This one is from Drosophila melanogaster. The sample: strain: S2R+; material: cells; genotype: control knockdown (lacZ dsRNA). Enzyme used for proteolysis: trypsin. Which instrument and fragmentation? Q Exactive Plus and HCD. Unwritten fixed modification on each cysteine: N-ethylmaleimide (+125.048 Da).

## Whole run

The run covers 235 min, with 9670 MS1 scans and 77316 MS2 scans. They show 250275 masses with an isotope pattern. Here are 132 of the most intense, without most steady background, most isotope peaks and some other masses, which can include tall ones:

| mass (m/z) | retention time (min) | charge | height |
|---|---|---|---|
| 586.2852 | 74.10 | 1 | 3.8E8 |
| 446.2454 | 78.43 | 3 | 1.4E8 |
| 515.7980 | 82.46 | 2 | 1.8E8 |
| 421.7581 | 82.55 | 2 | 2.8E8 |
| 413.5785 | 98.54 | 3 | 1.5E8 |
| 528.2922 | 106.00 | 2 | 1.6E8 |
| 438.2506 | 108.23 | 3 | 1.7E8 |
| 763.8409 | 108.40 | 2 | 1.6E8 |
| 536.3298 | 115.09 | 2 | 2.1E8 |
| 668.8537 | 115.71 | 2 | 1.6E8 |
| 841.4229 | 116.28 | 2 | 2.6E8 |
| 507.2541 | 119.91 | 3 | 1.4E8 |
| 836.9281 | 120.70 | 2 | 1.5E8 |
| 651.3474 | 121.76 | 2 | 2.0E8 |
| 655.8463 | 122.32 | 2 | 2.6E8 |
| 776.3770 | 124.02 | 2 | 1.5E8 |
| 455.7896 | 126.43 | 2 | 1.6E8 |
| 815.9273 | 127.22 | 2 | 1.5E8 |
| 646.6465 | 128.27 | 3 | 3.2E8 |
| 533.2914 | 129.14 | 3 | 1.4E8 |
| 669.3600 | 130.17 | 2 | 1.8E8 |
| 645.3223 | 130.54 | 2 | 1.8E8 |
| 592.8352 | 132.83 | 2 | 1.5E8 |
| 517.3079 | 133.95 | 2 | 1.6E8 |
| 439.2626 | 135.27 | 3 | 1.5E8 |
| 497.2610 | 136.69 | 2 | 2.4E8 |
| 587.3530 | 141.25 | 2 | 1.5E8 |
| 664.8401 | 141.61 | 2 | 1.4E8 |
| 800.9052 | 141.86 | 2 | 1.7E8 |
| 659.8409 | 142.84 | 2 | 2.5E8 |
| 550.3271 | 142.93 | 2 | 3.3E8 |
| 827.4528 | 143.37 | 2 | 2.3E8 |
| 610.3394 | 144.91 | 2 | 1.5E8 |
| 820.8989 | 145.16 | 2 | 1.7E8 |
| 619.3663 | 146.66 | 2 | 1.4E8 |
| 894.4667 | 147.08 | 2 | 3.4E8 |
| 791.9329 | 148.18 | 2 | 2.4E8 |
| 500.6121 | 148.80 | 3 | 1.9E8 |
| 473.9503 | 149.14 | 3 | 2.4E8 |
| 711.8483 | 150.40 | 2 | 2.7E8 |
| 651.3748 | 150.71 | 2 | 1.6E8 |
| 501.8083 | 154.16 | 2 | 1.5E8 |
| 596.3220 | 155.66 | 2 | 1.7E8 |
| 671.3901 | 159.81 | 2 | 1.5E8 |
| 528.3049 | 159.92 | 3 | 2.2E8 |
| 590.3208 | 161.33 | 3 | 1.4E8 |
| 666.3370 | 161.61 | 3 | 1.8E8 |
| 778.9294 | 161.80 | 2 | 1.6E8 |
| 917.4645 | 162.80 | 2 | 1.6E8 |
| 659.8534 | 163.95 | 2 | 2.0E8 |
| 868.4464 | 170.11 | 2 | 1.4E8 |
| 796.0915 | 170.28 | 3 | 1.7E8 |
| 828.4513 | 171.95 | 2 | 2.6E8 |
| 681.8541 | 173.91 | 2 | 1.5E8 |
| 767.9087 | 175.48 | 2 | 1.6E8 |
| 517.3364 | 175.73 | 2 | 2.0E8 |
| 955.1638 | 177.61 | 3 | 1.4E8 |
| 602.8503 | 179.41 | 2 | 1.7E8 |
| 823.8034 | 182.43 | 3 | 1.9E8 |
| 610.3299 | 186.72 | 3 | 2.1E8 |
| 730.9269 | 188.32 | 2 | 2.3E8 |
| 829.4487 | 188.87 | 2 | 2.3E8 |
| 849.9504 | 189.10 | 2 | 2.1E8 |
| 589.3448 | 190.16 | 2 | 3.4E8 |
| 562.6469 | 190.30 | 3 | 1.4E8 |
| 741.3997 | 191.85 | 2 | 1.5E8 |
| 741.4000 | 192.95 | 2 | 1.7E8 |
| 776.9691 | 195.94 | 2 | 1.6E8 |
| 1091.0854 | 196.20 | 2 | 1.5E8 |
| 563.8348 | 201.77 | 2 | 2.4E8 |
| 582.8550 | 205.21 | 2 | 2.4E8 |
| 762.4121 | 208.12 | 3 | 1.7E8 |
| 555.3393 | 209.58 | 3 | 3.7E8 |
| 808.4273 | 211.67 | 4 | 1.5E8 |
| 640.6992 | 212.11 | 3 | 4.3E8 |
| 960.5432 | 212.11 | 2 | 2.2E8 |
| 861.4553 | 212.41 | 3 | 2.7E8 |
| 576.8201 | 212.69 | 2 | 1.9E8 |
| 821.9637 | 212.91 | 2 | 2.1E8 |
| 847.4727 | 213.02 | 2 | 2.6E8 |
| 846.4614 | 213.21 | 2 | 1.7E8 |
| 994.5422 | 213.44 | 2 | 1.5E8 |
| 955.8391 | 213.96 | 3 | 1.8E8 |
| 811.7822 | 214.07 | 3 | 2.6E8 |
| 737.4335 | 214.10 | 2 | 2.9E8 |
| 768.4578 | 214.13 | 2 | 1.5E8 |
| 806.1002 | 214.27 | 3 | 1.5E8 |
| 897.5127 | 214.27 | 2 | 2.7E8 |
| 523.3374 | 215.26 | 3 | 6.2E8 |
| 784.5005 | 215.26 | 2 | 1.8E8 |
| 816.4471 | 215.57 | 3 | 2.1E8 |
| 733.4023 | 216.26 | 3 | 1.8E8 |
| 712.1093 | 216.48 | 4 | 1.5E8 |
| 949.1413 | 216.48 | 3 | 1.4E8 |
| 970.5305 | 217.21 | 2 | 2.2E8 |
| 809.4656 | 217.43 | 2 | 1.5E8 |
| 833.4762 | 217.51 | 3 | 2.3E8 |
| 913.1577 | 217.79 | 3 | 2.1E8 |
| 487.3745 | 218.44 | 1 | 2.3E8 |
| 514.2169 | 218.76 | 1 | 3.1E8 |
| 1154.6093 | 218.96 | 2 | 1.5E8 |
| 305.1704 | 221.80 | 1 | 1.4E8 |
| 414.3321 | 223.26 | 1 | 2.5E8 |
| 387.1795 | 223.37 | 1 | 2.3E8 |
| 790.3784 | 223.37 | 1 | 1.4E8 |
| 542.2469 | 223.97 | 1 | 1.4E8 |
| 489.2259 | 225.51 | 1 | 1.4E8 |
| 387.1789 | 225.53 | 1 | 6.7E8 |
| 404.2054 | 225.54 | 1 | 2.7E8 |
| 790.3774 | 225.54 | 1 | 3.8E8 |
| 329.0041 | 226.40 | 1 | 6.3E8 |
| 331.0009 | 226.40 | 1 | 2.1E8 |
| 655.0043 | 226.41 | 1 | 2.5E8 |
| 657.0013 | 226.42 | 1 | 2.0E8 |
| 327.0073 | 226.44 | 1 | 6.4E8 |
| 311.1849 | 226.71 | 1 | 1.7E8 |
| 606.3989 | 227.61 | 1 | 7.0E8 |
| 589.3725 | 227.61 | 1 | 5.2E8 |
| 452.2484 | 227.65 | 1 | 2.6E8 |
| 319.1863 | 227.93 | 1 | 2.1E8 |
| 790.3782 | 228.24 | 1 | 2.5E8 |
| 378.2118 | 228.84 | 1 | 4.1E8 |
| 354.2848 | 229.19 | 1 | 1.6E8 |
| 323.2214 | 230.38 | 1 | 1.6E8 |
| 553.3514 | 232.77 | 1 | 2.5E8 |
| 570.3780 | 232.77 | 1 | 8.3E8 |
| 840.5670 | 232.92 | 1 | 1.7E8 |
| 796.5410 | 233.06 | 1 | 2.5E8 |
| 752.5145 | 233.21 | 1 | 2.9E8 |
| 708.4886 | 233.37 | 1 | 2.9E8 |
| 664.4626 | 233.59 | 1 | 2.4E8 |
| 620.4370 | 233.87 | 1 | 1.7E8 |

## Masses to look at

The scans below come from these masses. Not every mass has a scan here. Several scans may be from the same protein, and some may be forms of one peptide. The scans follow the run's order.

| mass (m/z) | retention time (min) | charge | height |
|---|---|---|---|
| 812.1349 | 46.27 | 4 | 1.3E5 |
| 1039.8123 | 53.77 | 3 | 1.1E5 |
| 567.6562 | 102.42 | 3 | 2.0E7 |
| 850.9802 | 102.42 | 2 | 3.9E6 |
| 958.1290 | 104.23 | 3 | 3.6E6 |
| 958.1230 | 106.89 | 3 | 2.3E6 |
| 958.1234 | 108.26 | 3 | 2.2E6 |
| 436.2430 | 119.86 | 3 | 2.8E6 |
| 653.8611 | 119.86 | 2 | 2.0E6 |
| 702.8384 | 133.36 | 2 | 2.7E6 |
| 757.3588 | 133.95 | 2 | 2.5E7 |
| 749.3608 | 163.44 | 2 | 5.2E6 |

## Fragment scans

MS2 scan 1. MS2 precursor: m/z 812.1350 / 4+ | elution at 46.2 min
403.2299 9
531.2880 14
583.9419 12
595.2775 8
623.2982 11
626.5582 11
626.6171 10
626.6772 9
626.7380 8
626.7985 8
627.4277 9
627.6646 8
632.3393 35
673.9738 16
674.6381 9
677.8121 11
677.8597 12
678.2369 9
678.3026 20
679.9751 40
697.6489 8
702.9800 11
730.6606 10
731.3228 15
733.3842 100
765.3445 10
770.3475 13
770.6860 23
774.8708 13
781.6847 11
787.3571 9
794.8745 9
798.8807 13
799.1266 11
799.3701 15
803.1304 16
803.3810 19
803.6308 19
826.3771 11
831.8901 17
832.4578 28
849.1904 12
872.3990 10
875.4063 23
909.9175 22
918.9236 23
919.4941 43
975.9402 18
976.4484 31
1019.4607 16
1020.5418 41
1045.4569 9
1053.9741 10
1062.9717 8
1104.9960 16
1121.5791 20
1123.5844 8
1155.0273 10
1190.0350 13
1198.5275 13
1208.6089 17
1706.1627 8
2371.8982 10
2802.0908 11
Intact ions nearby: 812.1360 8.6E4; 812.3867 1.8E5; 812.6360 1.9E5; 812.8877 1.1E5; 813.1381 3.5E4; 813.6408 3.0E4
Peptide call: KVSNTASTTSHMTTTNSSNSSTTSVTTQQQK
Reliability: 99%
Labelled peaks: y3 (403.2299); y4 (531.2880); y5 (632.3393); y6 (733.3842); y7 (832.4578); y9 (1020.5418); y10 (1121.5791); y11 (1208.6089); b12²⁺ (623.2982); b15²⁺ (774.8708); b16²⁺ (831.8901); b17²⁺ (875.4063); b17³⁺ (583.9419); b18²⁺ (918.9236); b19²⁺ (975.9402); b20²⁺ (1019.4607); b20³⁺ (679.9751); b21²⁺ (1062.9717); b18-H2O²⁺ (909.9175); b21-H2O²⁺ (1053.9741); b22-NH3²⁺ (1104.9960); b23-H2O²⁺ (1155.0273); b24-H2O²⁺ (1198.5275); b19²⁺ M+1 (976.4484)

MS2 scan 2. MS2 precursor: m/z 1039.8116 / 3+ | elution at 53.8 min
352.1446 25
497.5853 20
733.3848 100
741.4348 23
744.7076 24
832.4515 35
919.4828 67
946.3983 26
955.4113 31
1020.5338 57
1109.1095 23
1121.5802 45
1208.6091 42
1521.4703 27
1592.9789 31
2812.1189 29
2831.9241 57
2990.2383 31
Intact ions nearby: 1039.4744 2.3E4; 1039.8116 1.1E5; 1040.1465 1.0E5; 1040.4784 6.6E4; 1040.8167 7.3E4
Compared with scan 1, the neutral mass is about 128.10 Da lighter. Shared peaks include that scan's y6, y7, y9, y10 and y11. Shifted by that mass, divided by the ion's charge: that scan's b20²⁺ to 955.4113 (b19²⁺ here).
Peptide call: VSNTASTTSHMTTTNSSNSSTTSVTTQQQK
Reliability: 60%
Labelled peaks: y6 (733.3848); y7 (832.4515); y8 (919.4828); y9 (1020.5338); y10 (1121.5802); y11 (1208.6091); b19²⁺ (955.4113); b19-H2O²⁺ (946.3983)

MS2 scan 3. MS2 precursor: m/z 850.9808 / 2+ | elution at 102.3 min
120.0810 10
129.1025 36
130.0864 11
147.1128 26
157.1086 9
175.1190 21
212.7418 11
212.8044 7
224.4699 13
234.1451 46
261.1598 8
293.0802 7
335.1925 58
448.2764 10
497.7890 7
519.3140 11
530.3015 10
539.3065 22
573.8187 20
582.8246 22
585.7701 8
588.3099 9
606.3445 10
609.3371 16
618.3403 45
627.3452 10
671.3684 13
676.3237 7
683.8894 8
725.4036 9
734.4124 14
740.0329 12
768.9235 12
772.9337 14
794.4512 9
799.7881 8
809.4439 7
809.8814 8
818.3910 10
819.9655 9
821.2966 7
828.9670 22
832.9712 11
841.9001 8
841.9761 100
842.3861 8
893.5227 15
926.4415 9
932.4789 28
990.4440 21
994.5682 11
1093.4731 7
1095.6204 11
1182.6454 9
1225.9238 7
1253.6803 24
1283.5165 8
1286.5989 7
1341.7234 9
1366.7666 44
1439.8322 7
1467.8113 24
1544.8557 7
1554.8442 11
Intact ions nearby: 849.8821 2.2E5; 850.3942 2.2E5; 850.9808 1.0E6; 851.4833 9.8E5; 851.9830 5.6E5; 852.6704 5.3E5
Peptide call: RPPTIGATVTTSALTSK
Reliability: 99%
Labelled peaks: y1 (147.1128); y2 (234.1451); y3 (335.1925); y4 (448.2764); y5 (519.3140); y6 (606.3445); y16 (1544.8557); y16²⁺ (772.9337); b8 (794.4512); b9 (893.5227); b10 (994.5682); b10²⁺ (497.7890); b11 (1095.6204); b12 (1182.6454); b13 (1253.6803); b13²⁺ (627.3452); b14 (1366.7666); b14²⁺ (683.8894); b15 (1467.8113); b15²⁺ (734.4124); b16 (1554.8442); y1-H2O (129.1025); y1-NH3 (130.0864); b11-H2O²⁺ (539.3065); b12-H2O²⁺ (582.8246); b13-H2O²⁺ (618.3403); b15-H2O²⁺ (725.4036); b16-H2O²⁺ (768.9235); precursor-H2O²⁺ (841.9761)

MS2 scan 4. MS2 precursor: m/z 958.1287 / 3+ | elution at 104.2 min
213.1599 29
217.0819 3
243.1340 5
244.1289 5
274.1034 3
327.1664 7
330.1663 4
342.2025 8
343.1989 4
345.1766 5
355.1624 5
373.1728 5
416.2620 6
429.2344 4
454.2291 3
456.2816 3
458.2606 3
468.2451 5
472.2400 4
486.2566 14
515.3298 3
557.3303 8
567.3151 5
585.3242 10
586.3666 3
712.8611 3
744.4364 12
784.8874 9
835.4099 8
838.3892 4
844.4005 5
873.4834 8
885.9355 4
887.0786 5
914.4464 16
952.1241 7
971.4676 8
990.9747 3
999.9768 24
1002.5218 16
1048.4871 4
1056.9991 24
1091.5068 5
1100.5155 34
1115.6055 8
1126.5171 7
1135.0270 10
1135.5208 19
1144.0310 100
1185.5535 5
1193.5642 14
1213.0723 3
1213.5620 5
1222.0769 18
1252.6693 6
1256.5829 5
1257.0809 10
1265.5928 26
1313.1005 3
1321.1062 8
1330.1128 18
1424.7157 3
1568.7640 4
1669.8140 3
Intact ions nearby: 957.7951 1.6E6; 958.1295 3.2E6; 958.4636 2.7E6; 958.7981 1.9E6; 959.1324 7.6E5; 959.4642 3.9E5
Peptide call: VLESGVSSNGNGTTGSGDHIEEGTAVQLR selected as M+1
Reliability: 99%
Labelled peaks: y3 (416.2620); y4 (515.3298); y5 (586.3666); y7 (744.4364); y8 (873.4834); y9 (1002.5218); y10 (1115.6055); y11 (1252.6693); y13 (1424.7157); y13²⁺ (712.8611); y15 (1568.7640); y15²⁺ (784.8874); y16 (1669.8140); y16²⁺ (835.4099); y17²⁺ (885.9355); y18²⁺ (914.4464); y19²⁺ (971.4676); y20²⁺ (999.9768); y21²⁺ (1056.9991); y22²⁺ (1100.5155); y23²⁺ (1144.0310); y24²⁺ (1193.5642); y25²⁺ (1222.0769); y26²⁺ (1265.5928); y27²⁺ (1330.1128); y27³⁺ (887.0786); b2 (213.1599); b3 (342.2025); b4 (429.2344); b5 (486.2566); b6 (585.3242); y20-H2O²⁺ (990.9747); y21-NH3²⁺ (1048.4871); y22-H2O²⁺ (1091.5068); y23-H2O²⁺ (1135.0270); y23-NH3²⁺ (1135.5208); y25-H2O²⁺ (1213.0723); y25-NH3²⁺ (1213.5620); y26-H2O²⁺ (1256.5829); y26-NH3²⁺ (1257.0809); y27-H2O²⁺ (1321.1062); b5-H2O (468.2451); b6-H2O (567.3151); a5 (458.2606); a6 (557.3303); precursor-NH3³⁺ (952.1241); int(ES) (217.0819); int(LE) (243.1340); int(SGV) (244.1289); int(ESG) (274.1034); int(LES) (330.1663); int(ESGV) (373.1728)

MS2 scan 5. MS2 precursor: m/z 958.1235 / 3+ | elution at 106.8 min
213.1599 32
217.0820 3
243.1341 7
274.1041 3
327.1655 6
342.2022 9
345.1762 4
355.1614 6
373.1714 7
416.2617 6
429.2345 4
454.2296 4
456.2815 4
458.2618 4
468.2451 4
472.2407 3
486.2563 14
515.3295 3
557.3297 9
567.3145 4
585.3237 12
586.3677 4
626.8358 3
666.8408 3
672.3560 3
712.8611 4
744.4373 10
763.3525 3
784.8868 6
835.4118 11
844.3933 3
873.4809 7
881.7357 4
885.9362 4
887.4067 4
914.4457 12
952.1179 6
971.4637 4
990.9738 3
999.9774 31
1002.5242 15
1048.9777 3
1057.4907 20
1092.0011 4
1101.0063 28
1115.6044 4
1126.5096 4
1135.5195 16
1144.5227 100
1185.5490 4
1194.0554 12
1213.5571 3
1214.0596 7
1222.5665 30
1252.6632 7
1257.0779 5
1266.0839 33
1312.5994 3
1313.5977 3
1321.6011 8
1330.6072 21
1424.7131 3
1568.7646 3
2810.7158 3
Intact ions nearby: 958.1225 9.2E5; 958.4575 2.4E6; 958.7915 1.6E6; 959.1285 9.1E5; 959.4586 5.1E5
Peptide call: VLESGVSSN(deam)GNGTTGSGDHIEEGTAVQLR
Reliability: 98%
Labelled peaks: y3 (416.2617); y4 (515.3295); y5 (586.3677); y7 (744.4373); y8 (873.4809); y9 (1002.5242); y10 (1115.6044); y11 (1252.6632); y11²⁺ (626.8358); y13 (1424.7131); y13²⁺ (712.8611); y15 (1568.7646); y15²⁺ (784.8868); y16²⁺ (835.4118); y17²⁺ (885.9362); y18²⁺ (914.4457); y19²⁺ (971.4637); y20²⁺ (999.9774); y21²⁺ (1057.4907); y22²⁺ (1101.0063); y23²⁺ (1144.5227); y24²⁺ (1194.0554); y25²⁺ (1222.5665); y26²⁺ (1266.0839); y26³⁺ (844.3933); y27²⁺ (1330.6072); y27³⁺ (887.4067); b2 (213.1599); b3 (342.2022); b4 (429.2345); b5 (486.2563); b6 (585.3237); b7 (672.3560); y20-H2O²⁺ (990.9738); y21-NH3²⁺ (1048.9777); y22-H2O²⁺ (1092.0011); y23-H2O²⁺ (1135.5195); y25-H2O²⁺ (1213.5571); y25-NH3²⁺ (1214.0596); y26-H2O²⁺ (1257.0779); y27-H2O²⁺ (1321.6011); b5-H2O (468.2451); b6-H2O (567.3145); b13-H2O (1185.5490); a5 (458.2618); a6 (557.3297); precursor-H2O³⁺ (952.1179); int(ES) (217.0820); int(LE) (243.1341); int(ESG) (274.1041); int(ESGV) (373.1714)

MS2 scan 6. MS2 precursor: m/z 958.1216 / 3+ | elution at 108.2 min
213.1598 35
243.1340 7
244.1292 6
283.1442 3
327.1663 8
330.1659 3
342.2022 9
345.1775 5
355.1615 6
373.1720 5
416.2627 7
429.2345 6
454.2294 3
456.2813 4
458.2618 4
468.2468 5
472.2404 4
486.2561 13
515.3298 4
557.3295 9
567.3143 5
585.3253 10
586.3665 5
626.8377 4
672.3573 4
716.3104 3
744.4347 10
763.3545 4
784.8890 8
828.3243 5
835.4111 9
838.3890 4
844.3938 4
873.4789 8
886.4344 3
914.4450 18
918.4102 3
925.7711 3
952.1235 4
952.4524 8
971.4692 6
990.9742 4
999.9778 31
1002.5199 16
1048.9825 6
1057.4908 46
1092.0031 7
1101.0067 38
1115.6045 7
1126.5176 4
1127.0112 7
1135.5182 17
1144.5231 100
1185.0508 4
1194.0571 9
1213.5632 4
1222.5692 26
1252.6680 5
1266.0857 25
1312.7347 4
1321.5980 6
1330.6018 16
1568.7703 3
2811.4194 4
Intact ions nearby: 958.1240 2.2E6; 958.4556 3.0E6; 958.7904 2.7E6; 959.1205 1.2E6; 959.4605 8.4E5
The same precursor as scan 5. The peaks in common include that scan's y21²⁺, y22²⁺, y23²⁺, y24²⁺, y25²⁺, y26²⁺, y26³⁺ and y27²⁺.
Peptide call: VLESGVSSN(deam)GNGTTGSGDHIEEGTAVQLR
Reliability: 98%
Labelled peaks: y3 (416.2627); y4 (515.3298); y5 (586.3665); y7 (744.4347); y8 (873.4789); y9 (1002.5199); y10 (1115.6045); y11 (1252.6680); y11²⁺ (626.8377); y15 (1568.7703); y15²⁺ (784.8890); y16²⁺ (835.4111); y18²⁺ (914.4450); y19²⁺ (971.4692); y20²⁺ (999.9778); y21²⁺ (1057.4908); y22²⁺ (1101.0067); y23²⁺ (1144.5231); y24²⁺ (1194.0571); y25²⁺ (1222.5692); y26²⁺ (1266.0857); y26³⁺ (844.3938); y27²⁺ (1330.6018); b2 (213.1598); b3 (342.2022); b4 (429.2345); b5 (486.2561); b6 (585.3253); b7 (672.3573); y20-H2O²⁺ (990.9742); y21-NH3²⁺ (1048.9825); y22-H2O²⁺ (1092.0031); y23-H2O²⁺ (1135.5182); y24-H2O²⁺ (1185.0508); y25-H2O²⁺ (1213.5632); y27-H2O²⁺ (1321.5980); b5-H2O (468.2468); b6-H2O (567.3143); a5 (458.2618); a6 (557.3295); precursor-H2O³⁺ (952.1235); precursor-NH3³⁺ (952.4524); int(LE) (243.1340); int(SGV) (244.1292); int(LES) (330.1659); int(ESGV) (373.1720)

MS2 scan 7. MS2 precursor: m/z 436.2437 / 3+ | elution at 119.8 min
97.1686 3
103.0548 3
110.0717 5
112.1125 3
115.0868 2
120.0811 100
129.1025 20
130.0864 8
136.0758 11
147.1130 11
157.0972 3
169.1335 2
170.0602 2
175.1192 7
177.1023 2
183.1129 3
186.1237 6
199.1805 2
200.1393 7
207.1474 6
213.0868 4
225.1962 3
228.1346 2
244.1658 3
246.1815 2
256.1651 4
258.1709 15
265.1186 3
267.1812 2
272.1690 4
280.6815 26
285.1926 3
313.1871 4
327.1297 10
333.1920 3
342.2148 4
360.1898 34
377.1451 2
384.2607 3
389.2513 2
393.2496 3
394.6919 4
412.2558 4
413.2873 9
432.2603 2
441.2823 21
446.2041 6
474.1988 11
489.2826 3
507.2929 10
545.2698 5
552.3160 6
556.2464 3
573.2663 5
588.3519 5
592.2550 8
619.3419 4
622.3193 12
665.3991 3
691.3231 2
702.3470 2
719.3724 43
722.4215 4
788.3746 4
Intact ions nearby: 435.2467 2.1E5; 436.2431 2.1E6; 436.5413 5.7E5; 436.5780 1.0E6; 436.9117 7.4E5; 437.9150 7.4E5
Peptide call: GKVGVFPDNFVK
Reliability: 99%
Labelled peaks: y1 (147.1130); y2 (246.1815); y3 (393.2496); y4 (507.2929); y5 (622.3193); y6 (719.3724); y6²⁺ (360.1898); b2 (186.1237); b3 (285.1926); b4 (342.2148); b5 (441.2823); b6 (588.3519); y1-H2O (129.1025); y1-NH3 (130.0864); y4-H2O (489.2826); y6-NH3 (702.3470); b3-H2O (267.1812); a5 (413.2873); int(VG) (157.0972); int(PD) (213.0868); int(VGV) (256.1651); int(PDN) (327.1297); int(DNF) (377.1451); int(KVGV) (384.2607); int(FPDN) (474.1988); int(PDNFV) (573.2663); imm F (120.0811)

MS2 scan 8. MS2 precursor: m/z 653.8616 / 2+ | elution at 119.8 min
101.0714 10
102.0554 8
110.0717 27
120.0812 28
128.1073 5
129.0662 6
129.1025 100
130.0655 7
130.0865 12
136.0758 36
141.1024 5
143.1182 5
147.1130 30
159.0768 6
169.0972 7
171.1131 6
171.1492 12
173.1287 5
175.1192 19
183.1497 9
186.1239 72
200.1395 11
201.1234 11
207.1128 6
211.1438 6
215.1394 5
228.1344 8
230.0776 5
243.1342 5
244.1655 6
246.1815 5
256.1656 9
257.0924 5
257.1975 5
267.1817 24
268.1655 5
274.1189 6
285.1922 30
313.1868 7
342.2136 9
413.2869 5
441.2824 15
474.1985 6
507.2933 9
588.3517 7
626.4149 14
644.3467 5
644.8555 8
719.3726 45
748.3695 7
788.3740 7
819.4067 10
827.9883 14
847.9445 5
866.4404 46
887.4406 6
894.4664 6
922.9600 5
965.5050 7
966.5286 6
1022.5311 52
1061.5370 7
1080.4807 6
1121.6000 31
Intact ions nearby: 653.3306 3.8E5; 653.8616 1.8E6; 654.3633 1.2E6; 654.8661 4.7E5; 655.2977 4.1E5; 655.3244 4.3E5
Same neutral mass as scan 7, in a different charge state and at about the same time. Shared peaks include scan 7's b3, b4, b5, b6, y1, y2, y4 and y6.
Peptide call: GKVGVFPDNFVK
Reliability: 99%
Labelled peaks: y1 (147.1130); y2 (246.1815); y4 (507.2933); y6 (719.3726); y7 (866.4404); y8 (965.5050); y9 (1022.5311); y10 (1121.6000); b2 (186.1239); b3 (285.1922); b4 (342.2136); b5 (441.2824); b6 (588.3517); b10 (1061.5370); y1-H2O (129.1025); y1-NH3 (130.0865); b2-NH3 (169.0972); b3-H2O (267.1817); b3-NH3 (268.1655); a3 (257.1975); a5 (413.2869); precursor-H2O²⁺ (644.8555); int(DN) (230.0776); int(VGV) (256.1656); int(FPDN) (474.1985); imm F (120.0812)

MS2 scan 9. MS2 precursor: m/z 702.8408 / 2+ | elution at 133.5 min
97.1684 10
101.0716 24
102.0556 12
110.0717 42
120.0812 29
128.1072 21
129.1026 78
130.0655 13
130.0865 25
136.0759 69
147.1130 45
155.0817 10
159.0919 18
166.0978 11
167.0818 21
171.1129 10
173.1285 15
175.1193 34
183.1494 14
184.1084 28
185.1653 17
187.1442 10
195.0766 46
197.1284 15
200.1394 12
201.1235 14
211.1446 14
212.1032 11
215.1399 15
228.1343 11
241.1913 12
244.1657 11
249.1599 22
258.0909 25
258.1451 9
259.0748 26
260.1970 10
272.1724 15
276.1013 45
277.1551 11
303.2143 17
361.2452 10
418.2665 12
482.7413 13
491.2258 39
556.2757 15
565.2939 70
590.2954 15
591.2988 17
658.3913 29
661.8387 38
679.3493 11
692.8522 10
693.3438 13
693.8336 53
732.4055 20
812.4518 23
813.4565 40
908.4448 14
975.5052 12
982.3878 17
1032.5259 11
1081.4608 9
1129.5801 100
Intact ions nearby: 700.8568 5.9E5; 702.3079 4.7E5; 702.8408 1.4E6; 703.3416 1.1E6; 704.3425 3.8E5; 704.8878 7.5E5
Peptide call: QM(ox)PGGWWQGTLK
Reliability: 99%
Labelled peaks: y1 (147.1130); y2 (260.1970); y3 (361.2452); y4 (418.2665); y6 (732.4055); y8 (975.5052); y9 (1032.5259); y10 (1129.5801); y10²⁺ (565.2939); b2 (276.1013); y1-H2O (129.1026); y1-NH3 (130.0865); b2-CH4SO (212.1032); b2-H2O (258.0909); b2-NH3 (259.0748); a1 (101.0716); precursor-H2O²⁺ (693.8336); imm W (159.0919)

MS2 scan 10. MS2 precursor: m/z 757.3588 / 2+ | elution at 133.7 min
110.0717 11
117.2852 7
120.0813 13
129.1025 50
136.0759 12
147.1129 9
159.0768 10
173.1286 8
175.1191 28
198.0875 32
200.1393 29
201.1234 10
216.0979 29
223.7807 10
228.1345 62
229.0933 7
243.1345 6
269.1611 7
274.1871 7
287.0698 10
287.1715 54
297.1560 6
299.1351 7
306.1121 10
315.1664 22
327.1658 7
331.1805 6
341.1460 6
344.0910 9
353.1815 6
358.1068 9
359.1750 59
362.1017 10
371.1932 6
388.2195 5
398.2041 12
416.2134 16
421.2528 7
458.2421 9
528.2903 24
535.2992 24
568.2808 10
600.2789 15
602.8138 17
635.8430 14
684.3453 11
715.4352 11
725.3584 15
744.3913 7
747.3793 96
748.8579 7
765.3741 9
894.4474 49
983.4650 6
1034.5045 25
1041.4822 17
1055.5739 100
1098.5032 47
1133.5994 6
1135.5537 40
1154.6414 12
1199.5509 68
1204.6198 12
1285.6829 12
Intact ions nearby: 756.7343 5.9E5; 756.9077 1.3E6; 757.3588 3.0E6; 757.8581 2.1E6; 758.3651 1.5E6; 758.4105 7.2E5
Peptide call: ASGVTGM(ox)FPDNFVR
Reliability: 99%
Labelled peaks: y1 (175.1191); y2 (274.1871); y3 (421.2528); y4 (535.2992); y6 (747.3793); y7 (894.4474); y8 (1041.4822); y9 (1098.5032); y10 (1199.5509); y10²⁺ (600.2789); b2 (159.0768); b3 (216.0979); b4 (315.1664); b5 (416.2134); y9-CH4SO (1034.5045); y10-CH4SO (1135.5537); y10-CH4SO²⁺ (568.2808); b3-H2O (198.0875); b4-H2O (297.1560); b5-H2O (398.2041); a4 (287.1715); a5 (388.2195); precursor-CH4SO²⁺ (725.3584); int(TGM(ox)) (306.1121); imm F (120.0813)

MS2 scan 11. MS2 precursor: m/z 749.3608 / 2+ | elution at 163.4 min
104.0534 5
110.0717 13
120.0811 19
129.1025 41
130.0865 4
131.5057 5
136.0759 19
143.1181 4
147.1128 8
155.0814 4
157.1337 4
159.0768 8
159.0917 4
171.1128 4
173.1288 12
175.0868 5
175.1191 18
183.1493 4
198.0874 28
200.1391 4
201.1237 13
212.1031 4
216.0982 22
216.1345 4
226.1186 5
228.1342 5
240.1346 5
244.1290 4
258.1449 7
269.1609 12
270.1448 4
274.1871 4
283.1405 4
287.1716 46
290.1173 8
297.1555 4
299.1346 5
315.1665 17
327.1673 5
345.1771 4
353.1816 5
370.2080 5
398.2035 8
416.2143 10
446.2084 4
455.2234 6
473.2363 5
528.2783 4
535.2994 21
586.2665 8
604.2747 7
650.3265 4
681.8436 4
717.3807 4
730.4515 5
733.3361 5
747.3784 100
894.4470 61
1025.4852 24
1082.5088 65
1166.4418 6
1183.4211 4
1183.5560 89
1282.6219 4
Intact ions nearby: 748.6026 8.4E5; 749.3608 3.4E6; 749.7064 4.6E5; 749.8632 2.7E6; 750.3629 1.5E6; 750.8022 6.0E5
Relative to scan 10, the neutral mass is about 16.00 Da lighter. Recurring here: scan 10's b3, b4, b5, y1, y2, y4, y6 and y7. Shifted by that mass: that scan's y8 to 1025.4852, y9 to 1082.5088, y10 to 1183.5560.
Peptide call: ASGVTGMFPDNFVR
Reliability: 99%
Labelled peaks: y1 (175.1191); y2 (274.1871); y4 (535.2994); y5 (650.3265); y6 (747.3784); y7 (894.4470); y8 (1025.4852); y9 (1082.5088); y10 (1183.5560); y11 (1282.6219); b2 (159.0768); b3 (216.0982); b4 (315.1665); b5 (416.2143); b6 (473.2363); b7 (604.2747); b3-H2O (198.0874); b4-H2O (297.1555); b5-H2O (398.2035); b6-H2O (455.2234); b7-H2O (586.2665); b8-H2O (733.3361); a4 (287.1716); int(VT-CO) (173.1288); int(VT) (201.1237); int(SGV-H2O) (226.1186); int(GVT-H2O) (240.1346); int(SGV) (244.1290); int(GVT) (258.1449); int(TGM) (290.1173); int(SGVT) (345.1771); imm M (104.0534); imm F (120.0811)

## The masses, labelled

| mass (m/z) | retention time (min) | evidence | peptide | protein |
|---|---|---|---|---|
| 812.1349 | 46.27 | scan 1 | KVSNTASTTSHMTTTNSSNSSTTSVTTQQQK | cindr |
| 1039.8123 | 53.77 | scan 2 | VSNTASTTSHMTTTNSSNSSTTSVTTQQQK (uncertain) | cindr, if the peptide is right |
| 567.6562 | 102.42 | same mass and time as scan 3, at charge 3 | RPPTIGATVTTSALTSK | cindr |
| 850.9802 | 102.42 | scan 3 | RPPTIGATVTTSALTSK | cindr |
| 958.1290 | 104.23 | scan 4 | VLESGVSSNGNGTTGSGDHIEEGTAVQLR selected as M+1 | cindr |
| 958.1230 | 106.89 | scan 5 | VLESGVSSN(deam)GNGTTGSGDHIEEGTAVQLR | cindr |
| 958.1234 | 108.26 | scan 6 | VLESGVSSN(deam)GNGTTGSGDHIEEGTAVQLR | cindr |
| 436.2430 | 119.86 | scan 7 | GKVGVFPDNFVK | cindr |
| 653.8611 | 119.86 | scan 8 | GKVGVFPDNFVK | cindr |
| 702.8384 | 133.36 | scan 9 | QM(ox)PGGWWQGTLK | cindr |
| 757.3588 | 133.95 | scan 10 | ASGVTGM(ox)FPDNFVR | cindr |
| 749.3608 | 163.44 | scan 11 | ASGVTGMFPDNFVR | cindr |

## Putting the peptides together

- Scans 1, 3, 4, 5, 6, 7, 8, 9, 10 and 11: 6 peptides of SD08724p (cindr, Q7YU85). These scans cover residues 34-88, 160-176, 297-308 and 333-363 of its 880 residues. Scan 2 may belong here too.